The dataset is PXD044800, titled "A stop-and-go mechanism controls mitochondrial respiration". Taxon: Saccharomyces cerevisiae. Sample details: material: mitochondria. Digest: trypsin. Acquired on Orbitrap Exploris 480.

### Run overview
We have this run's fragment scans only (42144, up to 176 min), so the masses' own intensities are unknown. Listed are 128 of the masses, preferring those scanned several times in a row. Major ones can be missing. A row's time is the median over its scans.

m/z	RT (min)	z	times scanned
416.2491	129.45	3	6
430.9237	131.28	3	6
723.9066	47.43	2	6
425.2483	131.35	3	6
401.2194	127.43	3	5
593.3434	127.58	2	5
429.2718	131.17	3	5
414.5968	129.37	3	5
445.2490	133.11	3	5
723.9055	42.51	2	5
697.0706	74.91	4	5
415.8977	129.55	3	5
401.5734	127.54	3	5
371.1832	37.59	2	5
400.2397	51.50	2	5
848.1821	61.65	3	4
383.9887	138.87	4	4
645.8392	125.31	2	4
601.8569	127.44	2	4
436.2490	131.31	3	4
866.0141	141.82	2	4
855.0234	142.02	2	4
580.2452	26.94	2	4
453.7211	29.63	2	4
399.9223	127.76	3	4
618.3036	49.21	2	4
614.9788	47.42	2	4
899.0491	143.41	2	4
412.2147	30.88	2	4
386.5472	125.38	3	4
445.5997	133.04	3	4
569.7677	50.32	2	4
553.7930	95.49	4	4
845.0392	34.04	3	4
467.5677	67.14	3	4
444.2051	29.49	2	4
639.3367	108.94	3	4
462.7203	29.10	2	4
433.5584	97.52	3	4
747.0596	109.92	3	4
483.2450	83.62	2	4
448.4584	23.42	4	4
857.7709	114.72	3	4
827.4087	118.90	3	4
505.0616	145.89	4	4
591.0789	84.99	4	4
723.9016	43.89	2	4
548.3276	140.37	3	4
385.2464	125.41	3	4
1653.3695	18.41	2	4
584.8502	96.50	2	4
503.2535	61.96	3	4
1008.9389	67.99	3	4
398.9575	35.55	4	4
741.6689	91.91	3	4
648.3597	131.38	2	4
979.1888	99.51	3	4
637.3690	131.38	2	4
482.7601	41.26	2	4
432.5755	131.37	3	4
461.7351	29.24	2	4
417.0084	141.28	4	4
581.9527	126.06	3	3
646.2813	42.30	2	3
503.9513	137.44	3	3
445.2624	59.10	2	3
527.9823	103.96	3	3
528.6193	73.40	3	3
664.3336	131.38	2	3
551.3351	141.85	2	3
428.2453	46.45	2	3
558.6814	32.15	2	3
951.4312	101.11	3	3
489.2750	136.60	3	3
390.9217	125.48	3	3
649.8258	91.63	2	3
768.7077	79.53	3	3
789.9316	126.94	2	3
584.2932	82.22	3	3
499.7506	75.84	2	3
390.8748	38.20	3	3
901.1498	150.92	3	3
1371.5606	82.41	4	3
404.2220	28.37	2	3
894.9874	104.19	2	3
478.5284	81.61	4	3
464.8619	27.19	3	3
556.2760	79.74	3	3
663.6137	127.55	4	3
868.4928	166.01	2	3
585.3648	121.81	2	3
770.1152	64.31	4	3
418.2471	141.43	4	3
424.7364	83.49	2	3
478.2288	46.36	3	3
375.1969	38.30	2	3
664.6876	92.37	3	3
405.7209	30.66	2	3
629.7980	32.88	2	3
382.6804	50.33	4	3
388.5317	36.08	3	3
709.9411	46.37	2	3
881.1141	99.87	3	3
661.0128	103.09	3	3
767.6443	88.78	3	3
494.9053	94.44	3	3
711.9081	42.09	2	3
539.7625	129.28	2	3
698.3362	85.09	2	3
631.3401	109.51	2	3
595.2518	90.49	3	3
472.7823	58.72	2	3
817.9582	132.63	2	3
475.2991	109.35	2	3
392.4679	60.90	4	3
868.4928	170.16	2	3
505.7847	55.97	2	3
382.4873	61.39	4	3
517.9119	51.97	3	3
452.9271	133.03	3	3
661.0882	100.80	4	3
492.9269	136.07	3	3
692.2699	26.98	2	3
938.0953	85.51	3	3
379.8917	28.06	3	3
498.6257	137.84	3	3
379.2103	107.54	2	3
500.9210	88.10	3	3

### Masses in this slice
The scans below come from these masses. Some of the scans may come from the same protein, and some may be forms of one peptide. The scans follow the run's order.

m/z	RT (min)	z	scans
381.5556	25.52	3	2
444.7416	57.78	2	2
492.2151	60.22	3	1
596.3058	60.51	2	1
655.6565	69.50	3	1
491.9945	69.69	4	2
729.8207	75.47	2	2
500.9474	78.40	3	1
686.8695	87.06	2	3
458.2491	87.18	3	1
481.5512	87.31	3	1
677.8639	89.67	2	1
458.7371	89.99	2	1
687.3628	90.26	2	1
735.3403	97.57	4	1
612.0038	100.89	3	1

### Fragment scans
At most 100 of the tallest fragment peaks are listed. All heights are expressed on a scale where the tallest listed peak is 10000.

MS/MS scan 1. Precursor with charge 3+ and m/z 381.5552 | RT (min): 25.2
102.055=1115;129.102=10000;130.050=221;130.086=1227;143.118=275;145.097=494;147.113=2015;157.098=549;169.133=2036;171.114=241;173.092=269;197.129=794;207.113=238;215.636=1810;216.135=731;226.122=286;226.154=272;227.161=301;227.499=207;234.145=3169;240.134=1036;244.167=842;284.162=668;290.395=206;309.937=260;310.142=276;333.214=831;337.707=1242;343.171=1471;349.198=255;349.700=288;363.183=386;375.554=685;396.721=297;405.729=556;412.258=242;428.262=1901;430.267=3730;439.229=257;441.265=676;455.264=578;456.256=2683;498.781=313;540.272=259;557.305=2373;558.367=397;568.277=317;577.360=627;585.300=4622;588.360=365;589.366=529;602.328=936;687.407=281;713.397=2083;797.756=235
ID: REGLEKPVSK (99%)
Source protein: Large ribosomal subunit protein mL44 (MRPL3, P36516)
Fragment annotation: 102.055 -> immonium E, 129.102 -> y1-H2O, 130.086 -> y1-NH3, 143.118 -> internal GL-CO, 147.113 -> y1, 169.133 -> internal PV-CO, 171.114 -> internal GL, 197.129 -> internal PV, 215.636 -> y4++, 216.135 -> y2-H2O, 226.154 -> internal KP, 234.145 -> y2, 284.162 -> internal PVS, 333.214 -> y3, 343.171 -> b3, 375.554 -> parent-H2O+++, 396.721 -> b7-H2O++, 405.729 -> b7++, 412.258 -> y4-H2O, 428.262 -> a4, 430.267 -> y4, 439.229 -> b4-NH3, 455.264 -> b8++, 456.256 -> b4, 498.781 -> b9++, 557.305 -> a5, 558.367 -> y5, 568.277 -> b5-NH3, 585.300 -> b5, 687.407 -> y6, 713.397 -> b6

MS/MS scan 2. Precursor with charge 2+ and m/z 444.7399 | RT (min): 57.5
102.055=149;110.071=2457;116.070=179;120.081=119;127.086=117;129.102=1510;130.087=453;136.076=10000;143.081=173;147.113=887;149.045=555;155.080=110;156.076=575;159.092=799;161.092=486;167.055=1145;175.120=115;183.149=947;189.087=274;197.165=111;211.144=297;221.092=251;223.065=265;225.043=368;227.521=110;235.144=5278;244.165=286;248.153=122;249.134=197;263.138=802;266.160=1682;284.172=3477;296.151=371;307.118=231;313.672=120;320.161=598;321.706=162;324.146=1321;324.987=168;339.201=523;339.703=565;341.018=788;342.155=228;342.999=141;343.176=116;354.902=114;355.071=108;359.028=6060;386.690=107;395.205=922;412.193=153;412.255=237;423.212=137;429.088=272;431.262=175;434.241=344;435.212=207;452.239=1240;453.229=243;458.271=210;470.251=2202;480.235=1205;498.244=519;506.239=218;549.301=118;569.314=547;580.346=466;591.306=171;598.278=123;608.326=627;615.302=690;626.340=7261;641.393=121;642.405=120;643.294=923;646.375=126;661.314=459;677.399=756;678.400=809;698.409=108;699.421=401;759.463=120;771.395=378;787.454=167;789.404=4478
ID: VYGVWHK (99%)
Source protein: Succinate dehydrogenase [ubiquinone] cytochrome b small subunit, mitochondrial (SDH4, P37298)
Fragment annotation: 110.071 -> immonium H, 129.102 -> y1-H2O, 130.087 -> y1-NH3, 136.076 -> immonium Y, 147.113 -> y1, 159.092 -> immonium W, 221.092 -> internal YG, 235.144 -> a2, 263.138 -> b2, 266.160 -> y2-H2O, 284.172 -> y2, 296.151 -> internal WH-CO, 313.672 -> y5++, 320.161 -> b3, 324.146 -> internal WH, 343.176 -> internal GVW, 386.690 -> y6-NH3++, 395.205 -> y6++, 423.212 -> internal VWH, 452.239 -> y3-H2O, 453.229 -> y3-NH3, 470.251 -> y3, 480.235 -> internal GVWH, 506.239 -> internal YGVW, 569.314 -> y4, 626.340 -> y5, 789.404 -> y6

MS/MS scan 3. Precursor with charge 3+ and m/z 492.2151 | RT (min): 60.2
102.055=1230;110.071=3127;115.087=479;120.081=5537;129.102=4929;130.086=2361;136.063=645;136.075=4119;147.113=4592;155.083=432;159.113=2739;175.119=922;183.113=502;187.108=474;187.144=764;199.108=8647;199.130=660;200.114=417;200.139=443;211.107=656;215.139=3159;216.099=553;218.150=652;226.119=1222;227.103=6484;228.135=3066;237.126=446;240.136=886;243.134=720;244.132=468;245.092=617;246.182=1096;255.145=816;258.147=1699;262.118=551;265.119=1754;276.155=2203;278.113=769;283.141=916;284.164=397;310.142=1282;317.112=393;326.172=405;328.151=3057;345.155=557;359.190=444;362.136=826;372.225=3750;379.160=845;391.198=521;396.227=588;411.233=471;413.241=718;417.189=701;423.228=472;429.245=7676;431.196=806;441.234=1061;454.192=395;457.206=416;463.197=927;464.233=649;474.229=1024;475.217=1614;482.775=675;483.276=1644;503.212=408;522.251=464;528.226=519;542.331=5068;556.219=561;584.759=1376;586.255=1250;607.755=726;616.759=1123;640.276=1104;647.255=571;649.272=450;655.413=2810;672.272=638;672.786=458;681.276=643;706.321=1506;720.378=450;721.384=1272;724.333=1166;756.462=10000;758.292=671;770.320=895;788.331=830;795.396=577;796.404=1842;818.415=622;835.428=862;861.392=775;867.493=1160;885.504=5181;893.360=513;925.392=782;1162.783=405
ID: LEGSYHW[+15.9949]YM[+15.9949]EK (75%)
Source protein: Succinate dehydrogenase [ubiquinone] cytochrome b small subunit, mitochondrial (SDH4, P37298), if the peptide is right
Fragment annotation: 102.055 -> immonium E, 110.071 -> immonium H, 129.102 -> y1-H2O, 130.086 -> y1-NH3, 136.075 -> immonium Y, 147.113 -> y1, 215.139 -> a2, 243.134 -> b2, 258.147 -> y2-H2O, 276.155 -> y2, 359.190 -> y3-CH4SO, 431.196 -> y6-CH4SO++, 454.192 -> y6-H2O++, 463.197 -> y6++, 584.759 -> y9-CH4SO++, 586.255 -> y4, 607.755 -> y9-H2O++, 616.759 -> y9++, 672.272 -> y10-H2O++, 681.276 -> y10++, 724.333 -> y5-CH4SO, 770.320 -> y5-H2O, 788.331 -> y5, 861.392 -> y6-CH4SO, 925.392 -> y6

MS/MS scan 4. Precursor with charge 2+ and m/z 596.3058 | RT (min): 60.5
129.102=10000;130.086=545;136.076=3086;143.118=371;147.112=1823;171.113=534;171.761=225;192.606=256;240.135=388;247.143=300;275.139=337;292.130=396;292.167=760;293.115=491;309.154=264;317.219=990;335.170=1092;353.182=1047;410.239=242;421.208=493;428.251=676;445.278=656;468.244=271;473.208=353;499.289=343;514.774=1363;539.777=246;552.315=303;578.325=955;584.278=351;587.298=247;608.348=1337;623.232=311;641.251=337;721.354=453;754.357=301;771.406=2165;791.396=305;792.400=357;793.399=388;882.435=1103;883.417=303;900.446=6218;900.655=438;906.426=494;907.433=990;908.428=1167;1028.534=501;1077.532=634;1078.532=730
ID: YKEYYQGLK (99%)
Source protein: Large ribosomal subunit protein mL44 (MRPL3, P36516)
Fragment annotation: 129.102 -> y1-H2O, 130.086 -> y1-NH3, 136.076 -> immonium Y, 143.118 -> internal GL-CO, 147.112 -> y1, 171.113 -> internal GL, 275.139 -> b2-NH3, 292.130 -> internal YQ, 292.167 -> b2, 293.115 -> internal EY, 317.219 -> y3, 421.208 -> b3, 428.251 -> y4-NH3, 445.278 -> y4, 514.774 -> y8++, 584.278 -> b4, 587.298 -> parent-H2O++, 608.348 -> y5, 771.406 -> y6, 882.435 -> y7-H2O, 883.417 -> y7-NH3, 900.446 -> y7, 1028.534 -> y8

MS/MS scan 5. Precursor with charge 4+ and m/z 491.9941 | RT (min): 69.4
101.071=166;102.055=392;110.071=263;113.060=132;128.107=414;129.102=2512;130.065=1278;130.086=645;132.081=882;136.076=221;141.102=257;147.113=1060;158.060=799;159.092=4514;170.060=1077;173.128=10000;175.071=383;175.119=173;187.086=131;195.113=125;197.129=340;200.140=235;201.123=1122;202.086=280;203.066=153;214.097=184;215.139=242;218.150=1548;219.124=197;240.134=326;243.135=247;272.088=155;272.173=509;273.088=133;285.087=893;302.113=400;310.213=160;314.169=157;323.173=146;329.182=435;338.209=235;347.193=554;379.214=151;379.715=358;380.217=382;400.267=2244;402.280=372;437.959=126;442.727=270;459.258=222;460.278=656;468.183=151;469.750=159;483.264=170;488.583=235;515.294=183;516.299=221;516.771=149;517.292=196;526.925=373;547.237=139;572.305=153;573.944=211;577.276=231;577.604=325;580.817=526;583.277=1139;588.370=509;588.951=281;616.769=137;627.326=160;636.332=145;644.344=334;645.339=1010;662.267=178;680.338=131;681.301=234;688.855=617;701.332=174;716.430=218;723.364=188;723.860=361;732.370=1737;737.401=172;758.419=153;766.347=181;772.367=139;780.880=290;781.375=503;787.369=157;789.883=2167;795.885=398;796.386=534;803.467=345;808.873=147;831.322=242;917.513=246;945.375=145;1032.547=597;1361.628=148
ID: SLWDSSEKDNSQKIEAK (99%)
Source protein: Succinate dehydrogenase [ubiquinone] cytochrome b small subunit, mitochondrial (SDH4, P37298)
Fragment annotation: 101.071 -> immonium Q, 102.055 -> immonium E, 129.102 -> y1-H2O, 130.086 -> y1-NH3, 147.113 -> y1, 159.092 -> immonium W, 173.128 -> a2, 175.071 -> internal SS, 200.140 -> y2-H2O, 201.123 -> b2, 203.066 -> internal DS, 215.139 -> internal IE-CO, 218.150 -> y2, 243.135 -> internal IE, 302.113 -> internal WD, 314.169 -> internal IEA, 329.182 -> y3-H2O, 347.193 -> y3, 459.258 -> y8++, 460.278 -> y4, 488.583 -> y13+++, 516.771 -> y9++, 526.925 -> y14+++, 572.305 -> y10-NH3++, 580.817 -> y10++, 583.277 -> b15+++, 588.370 -> y5, 588.951 -> y15+++, 636.332 -> y11-H2O++, 645.339 -> y11++, 680.338 -> y12-NH3++, 688.855 -> y12++, 716.430 -> y6, 723.364 -> y13-H2O++, 723.860 -> y13-NH3++, 732.370 -> y13++, 780.880 -> y14-H2O++, 781.375 -> y14-NH3++, 789.883 -> y14++, 803.467 -> y7, 917.513 -> y8

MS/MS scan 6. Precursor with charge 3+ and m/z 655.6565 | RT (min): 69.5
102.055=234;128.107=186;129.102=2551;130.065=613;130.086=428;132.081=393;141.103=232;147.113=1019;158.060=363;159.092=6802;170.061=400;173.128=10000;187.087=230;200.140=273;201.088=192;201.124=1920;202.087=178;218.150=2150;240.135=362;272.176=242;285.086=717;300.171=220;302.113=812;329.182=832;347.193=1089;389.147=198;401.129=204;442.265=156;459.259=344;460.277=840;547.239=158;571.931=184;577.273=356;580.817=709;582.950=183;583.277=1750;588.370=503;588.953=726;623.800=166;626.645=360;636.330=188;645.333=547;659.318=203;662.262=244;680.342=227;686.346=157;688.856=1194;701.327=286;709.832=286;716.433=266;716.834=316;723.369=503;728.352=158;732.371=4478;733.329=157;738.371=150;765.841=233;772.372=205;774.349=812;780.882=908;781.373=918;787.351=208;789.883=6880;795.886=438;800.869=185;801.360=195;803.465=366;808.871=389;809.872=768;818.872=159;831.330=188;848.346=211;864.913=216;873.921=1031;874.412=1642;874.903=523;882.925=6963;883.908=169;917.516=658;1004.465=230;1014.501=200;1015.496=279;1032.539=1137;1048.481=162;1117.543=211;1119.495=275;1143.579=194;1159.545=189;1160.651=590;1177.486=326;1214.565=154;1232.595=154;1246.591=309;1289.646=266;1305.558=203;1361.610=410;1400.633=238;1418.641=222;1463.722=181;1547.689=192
The same neutral mass as scan 5, in a different charge state and at about the same time. The peaks in common include scan 5's y8, y8++, y10++, y11++, y12++, y13++, y14++ and y15+++.
ID: SLWDSSEKDNSQKIEAK (99%)
Source protein: Succinate dehydrogenase [ubiquinone] cytochrome b small subunit, mitochondrial (SDH4, P37298)
Fragment annotation: 102.055 -> immonium E, 129.102 -> y1-H2O, 130.086 -> y1-NH3, 147.113 -> y1, 159.092 -> immonium W, 173.128 -> a2, 200.140 -> y2-H2O, 201.088 -> internal EA, 201.124 -> b2, 218.150 -> y2, 272.176 -> internal LW-CO, 300.171 -> internal LW, 302.113 -> internal WD, 329.182 -> y3-H2O, 347.193 -> y3, 389.147 -> internal WDS, 442.265 -> y4-H2O, 459.259 -> y8++, 460.277 -> y4, 580.817 -> y10++, 588.370 -> y5, 588.953 -> y15+++, 626.645 -> y16+++, 636.330 -> y11-H2O++, 645.333 -> y11++, 680.342 -> y12-NH3++, 688.856 -> y12++, 716.433 -> y6, 723.369 -> y13-H2O++, 732.371 -> y13++, 780.882 -> y14-H2O++, 781.373 -> y14-NH3++, 789.883 -> y14++, 803.465 -> y7, 873.921 -> y15-H2O++, 874.412 -> b15++, 882.925 -> y15++, 917.516 -> y8, 1015.496 -> y9-NH3, 1032.539 -> y9, 1463.722 -> y13

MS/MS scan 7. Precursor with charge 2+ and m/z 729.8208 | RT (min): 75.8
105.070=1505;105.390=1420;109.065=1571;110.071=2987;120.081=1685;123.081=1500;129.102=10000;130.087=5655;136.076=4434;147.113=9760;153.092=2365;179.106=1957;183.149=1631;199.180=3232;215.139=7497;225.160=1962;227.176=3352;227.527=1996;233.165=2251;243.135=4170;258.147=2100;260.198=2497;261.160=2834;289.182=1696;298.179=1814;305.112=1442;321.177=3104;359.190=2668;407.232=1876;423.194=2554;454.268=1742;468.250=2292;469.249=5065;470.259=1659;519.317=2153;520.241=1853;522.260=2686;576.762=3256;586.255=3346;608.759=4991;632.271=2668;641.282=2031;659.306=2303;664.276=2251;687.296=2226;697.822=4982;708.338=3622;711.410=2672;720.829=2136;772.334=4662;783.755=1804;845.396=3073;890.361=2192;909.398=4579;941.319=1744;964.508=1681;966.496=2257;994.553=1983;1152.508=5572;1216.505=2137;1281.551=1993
ID: LEGSYHWYM[+15.9949]EK (99%)
Source protein: Succinate dehydrogenase [ubiquinone] cytochrome b small subunit, mitochondrial (SDH4, P37298)
Fragment annotation: 110.071 -> immonium H, 129.102 -> y1-H2O, 130.087 -> y1-NH3, 136.076 -> immonium Y, 147.113 -> y1, 215.139 -> a2, 243.135 -> b2, 258.147 -> y2-H2O, 359.190 -> y3-CH4SO, 423.194 -> y3, 522.260 -> y4-CH4SO, 576.762 -> y9-CH4SO++, 586.255 -> y4, 608.759 -> y9++, 664.276 -> y10-H2O++, 697.822 -> parent-CH4SO++, 708.338 -> y5-CH4SO, 772.334 -> y5, 845.396 -> y6-CH4SO, 909.398 -> y6, 1152.508 -> y9-CH4SO, 1216.505 -> y9, 1281.551 -> y10-CH4SO

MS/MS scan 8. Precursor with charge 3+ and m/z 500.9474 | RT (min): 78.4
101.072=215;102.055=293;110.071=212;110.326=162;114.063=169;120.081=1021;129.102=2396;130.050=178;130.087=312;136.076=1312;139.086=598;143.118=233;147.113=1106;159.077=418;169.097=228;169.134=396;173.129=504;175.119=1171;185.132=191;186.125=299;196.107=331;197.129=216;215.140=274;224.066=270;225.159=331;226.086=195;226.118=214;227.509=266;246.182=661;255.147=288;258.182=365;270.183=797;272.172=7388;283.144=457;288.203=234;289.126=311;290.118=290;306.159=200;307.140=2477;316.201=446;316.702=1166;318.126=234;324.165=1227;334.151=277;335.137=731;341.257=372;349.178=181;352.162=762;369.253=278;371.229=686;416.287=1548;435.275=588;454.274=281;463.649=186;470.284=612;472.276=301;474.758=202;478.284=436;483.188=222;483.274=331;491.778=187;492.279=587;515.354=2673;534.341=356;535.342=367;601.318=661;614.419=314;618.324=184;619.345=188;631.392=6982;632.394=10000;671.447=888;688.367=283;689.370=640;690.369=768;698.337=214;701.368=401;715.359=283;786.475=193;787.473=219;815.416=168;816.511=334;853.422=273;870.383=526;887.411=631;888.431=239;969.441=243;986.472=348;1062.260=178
ID: KLETENDGVVGLVK (99%)
Source protein: Succinate dehydrogenase [ubiquinone] cytochrome b small subunit, mitochondrial (SDH4, P37298)
Fragment annotation: 102.055 -> immonium E, 129.102 -> y1-H2O, 130.087 -> y1-NH3, 147.113 -> y1, 225.159 -> b2-NH3, 246.182 -> y2, 258.182 -> y5++, 341.257 -> y3-H2O, 349.178 -> b6-H2O++, 371.229 -> b3, 416.287 -> y4, 472.276 -> b4, 515.354 -> y5, 601.318 -> b5, 614.419 -> y6, 671.447 -> y7, 698.337 -> b6-NH3, 715.359 -> b6, 786.475 -> y8, 870.383 -> b8-NH3, 887.411 -> b8, 969.441 -> b9-NH3, 986.472 -> b9

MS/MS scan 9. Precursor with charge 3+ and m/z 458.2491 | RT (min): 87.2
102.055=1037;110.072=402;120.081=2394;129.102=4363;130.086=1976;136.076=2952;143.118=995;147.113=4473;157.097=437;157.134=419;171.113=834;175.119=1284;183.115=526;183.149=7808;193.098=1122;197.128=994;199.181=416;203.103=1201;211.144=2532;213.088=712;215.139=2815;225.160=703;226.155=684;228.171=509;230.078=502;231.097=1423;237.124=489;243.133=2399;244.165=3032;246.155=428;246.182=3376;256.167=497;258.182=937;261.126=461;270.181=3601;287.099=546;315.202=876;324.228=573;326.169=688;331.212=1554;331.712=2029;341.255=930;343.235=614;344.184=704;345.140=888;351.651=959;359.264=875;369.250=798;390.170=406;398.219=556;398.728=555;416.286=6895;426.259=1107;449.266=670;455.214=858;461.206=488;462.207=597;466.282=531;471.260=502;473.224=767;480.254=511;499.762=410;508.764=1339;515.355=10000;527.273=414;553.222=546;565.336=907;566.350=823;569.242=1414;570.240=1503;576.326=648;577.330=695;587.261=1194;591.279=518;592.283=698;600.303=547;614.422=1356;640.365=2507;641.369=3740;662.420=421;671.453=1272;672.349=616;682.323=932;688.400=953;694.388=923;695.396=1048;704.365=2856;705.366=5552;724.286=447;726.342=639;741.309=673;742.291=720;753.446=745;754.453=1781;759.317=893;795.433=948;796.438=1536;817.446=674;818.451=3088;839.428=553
Against scan 8, the neutral mass is about 128.09 Da lighter. The peaks in common include that scan's y1, y2, y4, y5, y5++, y6 and y7. Shifted by that mass: that scan's b3 to 243.133 (b2 here), b4 to 344.184 (b3 here), b5 to 473.224 (b4 here), b6 to 587.261 (b5 here), b8 to 759.317 (b7 here).
ID: LETENDGVVGLVK (99%)
Source protein: Succinate dehydrogenase [ubiquinone] cytochrome b small subunit, mitochondrial (SDH4, P37298)
Fragment annotation: 102.055 -> immonium E, 129.102 -> y1-H2O, 130.086 -> y1-NH3, 147.113 -> y1, 215.139 -> a2, 228.171 -> y2-H2O, 243.133 -> b2, 246.182 -> y2, 256.167 -> internal GVV, 258.182 -> y5++, 270.181 -> internal VGL, 287.099 -> internal NDG, 326.169 -> b3-H2O, 341.255 -> y3-H2O, 344.184 -> b3, 345.140 -> internal TEN, 359.264 -> y3, 369.250 -> internal VVGL, 416.286 -> y4, 455.214 -> b4-H2O, 473.224 -> b4, 515.355 -> y5, 570.240 -> b5-NH3, 587.261 -> b5, 614.422 -> y6, 671.453 -> y7, 741.309 -> b7-H2O, 742.291 -> b7-NH3, 759.317 -> b7

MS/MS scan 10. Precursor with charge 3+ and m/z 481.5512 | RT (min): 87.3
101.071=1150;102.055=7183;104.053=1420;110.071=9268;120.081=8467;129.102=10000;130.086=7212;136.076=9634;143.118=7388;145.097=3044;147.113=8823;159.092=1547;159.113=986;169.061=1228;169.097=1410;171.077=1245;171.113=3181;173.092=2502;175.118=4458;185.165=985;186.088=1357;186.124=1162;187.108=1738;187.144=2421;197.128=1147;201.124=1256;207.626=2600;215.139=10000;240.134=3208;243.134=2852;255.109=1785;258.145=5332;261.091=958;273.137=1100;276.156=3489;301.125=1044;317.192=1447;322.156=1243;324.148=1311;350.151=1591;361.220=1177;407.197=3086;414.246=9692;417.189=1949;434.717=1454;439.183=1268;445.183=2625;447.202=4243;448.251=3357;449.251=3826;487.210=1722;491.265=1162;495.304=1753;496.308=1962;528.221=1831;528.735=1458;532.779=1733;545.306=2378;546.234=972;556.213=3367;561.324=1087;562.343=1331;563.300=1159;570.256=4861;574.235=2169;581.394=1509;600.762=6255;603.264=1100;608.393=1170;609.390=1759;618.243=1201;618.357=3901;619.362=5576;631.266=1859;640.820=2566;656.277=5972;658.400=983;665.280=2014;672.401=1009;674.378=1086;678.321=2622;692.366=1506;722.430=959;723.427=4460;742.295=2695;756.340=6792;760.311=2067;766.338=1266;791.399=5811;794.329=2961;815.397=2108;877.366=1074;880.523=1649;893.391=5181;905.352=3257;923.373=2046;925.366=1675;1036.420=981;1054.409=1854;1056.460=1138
Relative to scan 7, this peptide measures about 16.00 Da lighter. The peaks in common include scan 7's b2 and y1. Shifted by that mass, divided by the ion's charge: scan 7's y3 to 407.197, y4 to 570.256, y5 to 756.340, y6 to 893.391, y9++ to 600.762.
ID: LEGSYHWYMEK (99%)
Source protein: Succinate dehydrogenase [ubiquinone] cytochrome b small subunit, mitochondrial (SDH4, P37298)
Fragment annotation: 102.055 -> immonium E, 104.053 -> immonium M, 110.071 -> immonium H, 129.102 -> y1-H2O, 130.086 -> y1-NH3, 136.076 -> immonium Y, 147.113 -> y1, 159.092 -> immonium W, 215.139 -> a2, 243.134 -> b2, 258.145 -> y2-H2O, 276.156 -> y2, 407.197 -> y3, 445.183 -> internal GSYH, 447.202 -> y6++, 487.210 -> internal YHW, 528.735 -> y7++, 570.256 -> y4, 600.762 -> y9++, 656.277 -> y10-H2O++, 665.280 -> y10++, 756.340 -> y5, 893.391 -> y6, 1056.460 -> y7

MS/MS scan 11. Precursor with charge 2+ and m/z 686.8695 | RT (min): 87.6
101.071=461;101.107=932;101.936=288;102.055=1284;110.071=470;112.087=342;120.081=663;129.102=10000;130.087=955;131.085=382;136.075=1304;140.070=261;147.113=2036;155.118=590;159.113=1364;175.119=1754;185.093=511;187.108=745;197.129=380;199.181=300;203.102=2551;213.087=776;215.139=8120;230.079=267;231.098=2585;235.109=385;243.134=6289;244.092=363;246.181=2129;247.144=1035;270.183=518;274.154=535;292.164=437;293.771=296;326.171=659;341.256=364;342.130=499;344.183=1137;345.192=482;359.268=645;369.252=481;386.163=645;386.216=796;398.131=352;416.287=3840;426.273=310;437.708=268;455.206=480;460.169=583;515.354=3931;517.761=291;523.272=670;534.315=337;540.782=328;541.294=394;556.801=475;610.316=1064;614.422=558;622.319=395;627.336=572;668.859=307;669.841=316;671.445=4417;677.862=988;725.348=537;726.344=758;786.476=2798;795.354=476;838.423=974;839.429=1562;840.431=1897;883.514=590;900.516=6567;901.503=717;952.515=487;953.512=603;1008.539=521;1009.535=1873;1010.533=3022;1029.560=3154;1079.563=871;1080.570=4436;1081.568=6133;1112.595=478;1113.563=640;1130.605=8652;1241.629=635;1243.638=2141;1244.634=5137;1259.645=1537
Same neutral mass as scan 9, at another charge and at about the same time. Shared peaks include scan 9's b3, y1, y2, y3, y4, y5, y6 and y7.
ID: LETENDGVVGLVK (99%)
Source protein: Succinate dehydrogenase [ubiquinone] cytochrome b small subunit, mitochondrial (SDH4, P37298)
Fragment annotation: 101.107 -> immonium K, 102.055 -> immonium E, 129.102 -> y1-H2O, 130.087 -> y1-NH3, 147.113 -> y1, 203.102 -> internal ET-CO, 213.087 -> internal ET-H2O, 215.139 -> a2, 230.079 -> internal ND, 231.098 -> internal ET, 243.134 -> b2, 244.092 -> internal EN, 246.181 -> y2, 270.183 -> internal VGL, 326.171 -> b3-H2O, 341.256 -> y3-H2O, 344.183 -> b3, 359.268 -> y3, 369.252 -> internal VVGL, 416.287 -> y4, 460.169 -> internal TEND, 515.354 -> y5, 556.801 -> y11-H2O++, 614.422 -> y6, 671.445 -> y7, 677.862 -> parent-H2O++, 786.476 -> y8, 900.516 -> y9, 1029.560 -> y10, 1112.595 -> y11-H2O, 1130.605 -> y11, 1241.629 -> y12-H2O, 1259.645 -> y12

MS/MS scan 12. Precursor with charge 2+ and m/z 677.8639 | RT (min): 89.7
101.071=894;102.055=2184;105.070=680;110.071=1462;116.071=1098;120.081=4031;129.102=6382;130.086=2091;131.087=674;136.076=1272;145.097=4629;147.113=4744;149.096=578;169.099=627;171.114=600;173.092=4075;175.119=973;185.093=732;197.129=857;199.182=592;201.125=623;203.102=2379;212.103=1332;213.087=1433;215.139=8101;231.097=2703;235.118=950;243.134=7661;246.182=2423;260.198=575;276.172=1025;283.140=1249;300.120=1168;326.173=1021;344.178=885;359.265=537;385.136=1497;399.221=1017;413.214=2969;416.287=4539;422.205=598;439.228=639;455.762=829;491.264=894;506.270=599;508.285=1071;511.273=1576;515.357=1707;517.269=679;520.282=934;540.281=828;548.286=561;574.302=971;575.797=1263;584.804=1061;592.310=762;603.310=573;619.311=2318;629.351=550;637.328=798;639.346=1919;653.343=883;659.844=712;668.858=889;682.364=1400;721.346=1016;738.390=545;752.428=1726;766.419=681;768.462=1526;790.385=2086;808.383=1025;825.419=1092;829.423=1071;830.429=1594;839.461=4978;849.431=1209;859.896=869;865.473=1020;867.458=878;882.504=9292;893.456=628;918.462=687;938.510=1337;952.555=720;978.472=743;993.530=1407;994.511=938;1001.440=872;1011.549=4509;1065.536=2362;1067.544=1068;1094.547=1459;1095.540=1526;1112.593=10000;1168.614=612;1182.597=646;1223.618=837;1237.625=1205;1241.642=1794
Against scan 11, this peptide measures about 18.01 Da lighter. Recurring here: scan 11's b2, b3, y1, y2, y3, y4 and y5. Moved by the same mass: scan 11's y8 to 768.462, y9 to 882.504, y10 to 1011.549, y11 to 1112.593, y12 to 1241.642.
ID: LETEND[-18.0106]GVVGLVK (85%)
Source protein: Succinate dehydrogenase [ubiquinone] cytochrome b small subunit, mitochondrial (SDH4, P37298)
Fragment annotation: 102.055 -> immonium E, 129.102 -> y1-H2O, 130.086 -> y1-NH3, 147.113 -> y1, 215.139 -> a2, 243.134 -> b2, 246.182 -> y2, 326.173 -> b3-H2O, 344.178 -> b3, 359.265 -> y3, 416.287 -> y4, 506.270 -> y10++, 515.357 -> y5, 548.286 -> y11-NH3++, 668.858 -> parent-H2O++, 768.462 -> y8, 865.473 -> y9-NH3, 882.504 -> y9, 993.530 -> y10-H2O, 994.511 -> y10-NH3, 1011.549 -> y10, 1112.593 -> y11, 1223.618 -> y12-H2O, 1241.642 -> y12

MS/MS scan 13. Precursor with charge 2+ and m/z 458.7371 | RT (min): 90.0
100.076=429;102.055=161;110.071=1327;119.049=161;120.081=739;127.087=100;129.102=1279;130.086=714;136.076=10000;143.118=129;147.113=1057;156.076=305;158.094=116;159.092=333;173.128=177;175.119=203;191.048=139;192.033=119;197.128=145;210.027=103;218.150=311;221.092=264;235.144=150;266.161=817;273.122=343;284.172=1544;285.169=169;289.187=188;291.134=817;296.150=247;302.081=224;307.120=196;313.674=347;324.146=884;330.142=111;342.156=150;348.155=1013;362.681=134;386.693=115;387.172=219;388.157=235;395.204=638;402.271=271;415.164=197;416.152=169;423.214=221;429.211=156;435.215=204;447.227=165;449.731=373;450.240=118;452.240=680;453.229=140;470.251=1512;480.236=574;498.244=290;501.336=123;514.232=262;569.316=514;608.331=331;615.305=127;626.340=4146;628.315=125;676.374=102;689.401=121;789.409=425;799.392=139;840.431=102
Compared with scan 2, this peptide measures about 27.99 Da heavier. Recurring here: scan 2's y1, y2, y3, y4, y5, y5++, y6 and y6++. Shifted by that mass: that scan's b2 to 291.134, b3 to 348.155.
ID: [+27.9949]-VYGVWHK (85%)
Source protein: Succinate dehydrogenase [ubiquinone] cytochrome b small subunit, mitochondrial (SDH4, P37298)
Fragment annotation: 100.076 -> a1, 110.071 -> immonium H, 129.102 -> y1-H2O, 130.086 -> y1-NH3, 136.076 -> immonium Y, 147.113 -> y1, 159.092 -> immonium W, 221.092 -> internal YG, 266.161 -> y2-H2O, 273.122 -> b2-H2O, 284.172 -> y2, 291.134 -> b2, 296.150 -> internal WH-CO, 313.674 -> y5++, 324.146 -> internal WH, 330.142 -> b3-H2O, 348.155 -> b3, 386.693 -> y6-NH3++, 395.204 -> y6++, 423.214 -> internal VWH, 429.211 -> b4-H2O, 447.227 -> b4, 449.731 -> parent-H2O++, 452.240 -> y3-H2O, 453.229 -> y3-NH3, 470.251 -> y3, 480.236 -> internal GVWH, 569.316 -> y4, 626.340 -> y5, 789.409 -> y6

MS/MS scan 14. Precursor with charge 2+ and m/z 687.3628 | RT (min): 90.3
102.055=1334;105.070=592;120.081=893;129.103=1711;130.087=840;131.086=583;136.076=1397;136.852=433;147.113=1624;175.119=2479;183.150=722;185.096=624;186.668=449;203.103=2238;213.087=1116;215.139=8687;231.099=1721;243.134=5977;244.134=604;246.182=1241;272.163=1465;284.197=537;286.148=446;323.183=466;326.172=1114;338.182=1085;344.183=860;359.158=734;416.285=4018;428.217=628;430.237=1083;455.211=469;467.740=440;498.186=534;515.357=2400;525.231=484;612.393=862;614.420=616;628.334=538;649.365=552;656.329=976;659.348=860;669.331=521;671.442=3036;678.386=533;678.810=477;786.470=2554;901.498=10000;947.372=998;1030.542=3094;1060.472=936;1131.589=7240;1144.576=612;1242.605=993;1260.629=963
Relative to scan 9, the neutral mass is about 0.99 Da heavier. Shared peaks include that scan's b2, b3, y1, y2, y4, y5, y6 and y7.
ID: LETEN[+0.9840]DGVVGLVK (99%)
Source protein: Succinate dehydrogenase [ubiquinone] cytochrome b small subunit, mitochondrial (SDH4, P37298)
Fragment annotation: 102.055 -> immonium E, 129.103 -> y1-H2O, 130.087 -> y1-NH3, 147.113 -> y1, 203.103 -> internal ET-CO, 213.087 -> internal ET-H2O, 215.139 -> a2, 231.099 -> internal ET, 243.134 -> b2, 246.182 -> y2, 326.172 -> b3-H2O, 344.183 -> b3, 416.285 -> y4, 455.211 -> b4-H2O, 515.357 -> y5, 614.420 -> y6, 671.442 -> y7, 786.470 -> y8, 901.498 -> y9, 1030.542 -> y10, 1131.589 -> y11, 1242.605 -> y12-H2O, 1260.629 -> y12

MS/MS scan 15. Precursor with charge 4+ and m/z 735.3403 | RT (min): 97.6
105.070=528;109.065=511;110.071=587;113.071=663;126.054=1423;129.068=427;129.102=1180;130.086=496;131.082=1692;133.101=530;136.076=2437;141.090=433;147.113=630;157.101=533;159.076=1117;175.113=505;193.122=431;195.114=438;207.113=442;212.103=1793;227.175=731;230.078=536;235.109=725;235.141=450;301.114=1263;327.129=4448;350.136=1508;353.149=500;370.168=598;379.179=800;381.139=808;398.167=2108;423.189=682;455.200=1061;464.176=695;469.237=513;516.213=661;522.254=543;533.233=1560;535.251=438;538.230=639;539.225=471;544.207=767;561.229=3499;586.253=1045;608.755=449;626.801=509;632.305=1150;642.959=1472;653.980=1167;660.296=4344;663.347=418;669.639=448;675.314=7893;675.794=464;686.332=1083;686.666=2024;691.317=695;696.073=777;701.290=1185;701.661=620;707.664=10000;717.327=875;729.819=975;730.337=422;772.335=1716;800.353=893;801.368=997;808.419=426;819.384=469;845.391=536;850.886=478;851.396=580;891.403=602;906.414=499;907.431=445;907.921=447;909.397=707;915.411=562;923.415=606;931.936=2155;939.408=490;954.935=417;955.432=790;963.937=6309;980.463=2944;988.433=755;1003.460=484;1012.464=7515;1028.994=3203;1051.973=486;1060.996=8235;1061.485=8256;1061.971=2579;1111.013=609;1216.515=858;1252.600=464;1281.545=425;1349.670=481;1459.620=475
Relative to scan 7, this peptide measures about 1479.71 Da heavier. The peaks in common include that scan's y1, y3, y4, y5, y6, y9 and y9++.
ID: GTPNDAYVPPPENKLEGSYHWYM[+15.9949]EK (99%)
Source protein: Succinate dehydrogenase [ubiquinone] cytochrome b small subunit, mitochondrial (SDH4, P37298)
Fragment annotation: 110.071 -> immonium H, 129.102 -> y1-H2O, 130.086 -> y1-NH3, 131.082 -> a2, 136.076 -> immonium Y, 147.113 -> y1, 159.076 -> b2, 195.114 -> internal PP, 207.113 -> internal AY-CO, 212.103 -> y3++, 230.078 -> internal ND, 235.109 -> internal AY, 301.114 -> internal NDA, 327.129 -> internal PND, 350.136 -> internal DAY, 353.149 -> b4-NH3, 370.168 -> b4, 398.167 -> internal PNDA, 423.189 -> y3, 455.200 -> y6++, 464.176 -> internal NDAY, 469.237 -> internal PENK, 522.254 -> y4-CH4SO, 535.251 -> internal PPPEN, 538.230 -> b6-H2O, 561.229 -> internal PNDAY, 586.253 -> y4, 608.755 -> y9++, 642.959 -> y15+++, 660.296 -> internal PNDAYV, 663.347 -> internal PPPENK, 675.314 -> y16+++, 701.290 -> b7-H2O, 707.664 -> y17+++, 729.819 -> y11++, 772.335 -> y5, 800.353 -> b8-H2O, 845.391 -> y6-CH4SO, 850.886 -> y13++, 906.414 -> y14-H2O++, 909.397 -> y6, 915.411 -> b9, 931.936 -> y15-CH4SO++, 954.935 -> y15-H2O++, 955.432 -> y15-NH3++, 963.937 -> y15++, 1003.460 -> y16-H2O++, 1012.464 -> b10, 1028.994 -> y17-CH4SO++, 1051.973 -> y17-H2O++, 1060.996 -> y17++, 1216.515 -> y9, 1281.545 -> y10-CH4SO

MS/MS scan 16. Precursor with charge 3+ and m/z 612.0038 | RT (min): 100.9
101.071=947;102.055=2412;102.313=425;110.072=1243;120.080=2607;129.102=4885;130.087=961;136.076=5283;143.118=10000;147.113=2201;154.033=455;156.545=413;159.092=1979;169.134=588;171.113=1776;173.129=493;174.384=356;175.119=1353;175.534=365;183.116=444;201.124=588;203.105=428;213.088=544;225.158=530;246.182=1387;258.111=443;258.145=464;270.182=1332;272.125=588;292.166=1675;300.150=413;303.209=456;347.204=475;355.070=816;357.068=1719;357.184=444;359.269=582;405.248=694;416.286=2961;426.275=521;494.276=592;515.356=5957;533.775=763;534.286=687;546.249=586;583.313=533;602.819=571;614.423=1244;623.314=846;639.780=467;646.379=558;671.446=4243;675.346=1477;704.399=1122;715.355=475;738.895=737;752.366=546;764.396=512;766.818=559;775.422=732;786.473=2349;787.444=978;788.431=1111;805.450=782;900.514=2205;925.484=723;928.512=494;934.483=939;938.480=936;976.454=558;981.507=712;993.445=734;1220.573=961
Against scan 8, this peptide measures about 333.17 Da heavier. Shared peaks include scan 8's y1, y2, y4, y5, y6, y7 and y8. Moved by the same mass: scan 8's b3 to 704.399 (b6 here), b4 to 805.450 (b7 here), b5 to 934.483 (b8 here), b8 to 1220.573 (b11 here).
ID: GIYKLETENDGVVGLVK (99%)
Source protein: Succinate dehydrogenase [ubiquinone] cytochrome b small subunit, mitochondrial (SDH4, P37298)
Fragment annotation: 102.055 -> immonium E, 129.102 -> y1-H2O, 130.087 -> y1-NH3, 136.076 -> immonium Y, 143.118 -> a2, 147.113 -> y1, 171.113 -> b2, 246.182 -> y2, 270.182 -> internal VGL, 272.125 -> internal DGV, 292.166 -> internal YK, 359.269 -> y3, 405.248 -> internal IYK, 416.286 -> y4, 515.356 -> y5, 614.423 -> y6, 671.446 -> y7, 704.399 -> b6, 786.473 -> y8, 787.444 -> b7-H2O, 805.450 -> b7, 900.514 -> y9, 934.483 -> b8, 1220.573 -> b11

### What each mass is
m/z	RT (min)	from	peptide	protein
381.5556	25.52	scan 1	REGLEKPVSK	MRPL3
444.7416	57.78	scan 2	VYGVWHK	SDH4
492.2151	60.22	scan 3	LEGSYHW[+15.9949]YM[+15.9949]EK (uncertain)	SDH4, if the peptide is right
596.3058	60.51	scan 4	YKEYYQGLK	MRPL3
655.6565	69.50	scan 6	SLWDSSEKDNSQKIEAK	SDH4
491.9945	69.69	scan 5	SLWDSSEKDNSQKIEAK	SDH4
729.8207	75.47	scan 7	LEGSYHWYM[+15.9949]EK	SDH4
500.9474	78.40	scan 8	KLETENDGVVGLVK	SDH4
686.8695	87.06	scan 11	LETENDGVVGLVK	SDH4
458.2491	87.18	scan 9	LETENDGVVGLVK	SDH4
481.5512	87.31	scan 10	LEGSYHWYMEK	SDH4
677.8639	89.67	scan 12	LETEND[-18.0106]GVVGLVK	SDH4
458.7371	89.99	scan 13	[+27.9949]-VYGVWHK	SDH4
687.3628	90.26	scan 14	LETEN[+0.9840]DGVVGLVK	SDH4
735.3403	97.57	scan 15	GTPNDAYVPPPENKLEGSYHWYM[+15.9949]EK	SDH4
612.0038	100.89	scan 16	GIYKLETENDGVVGLVK	SDH4

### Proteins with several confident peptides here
- Scans 1 and 4: 2 peptides of Large ribosomal subunit protein mL44 (MRPL3, P36516). These scans cover residues 73-81 and 313-322 of its 390 residues.
- Scans 2, 5, 6, 7, 8, 9, 10, 11, 12, 13, 14, 15 and 16: 7 peptides of Succinate dehydrogenase [ubiquinone] cytochrome b small subunit, mitochondrial (SDH4, P37298). These scans cover residues 49-73, 125-131 and 147-180 of its 181 residues. Scan 3 may belong here too.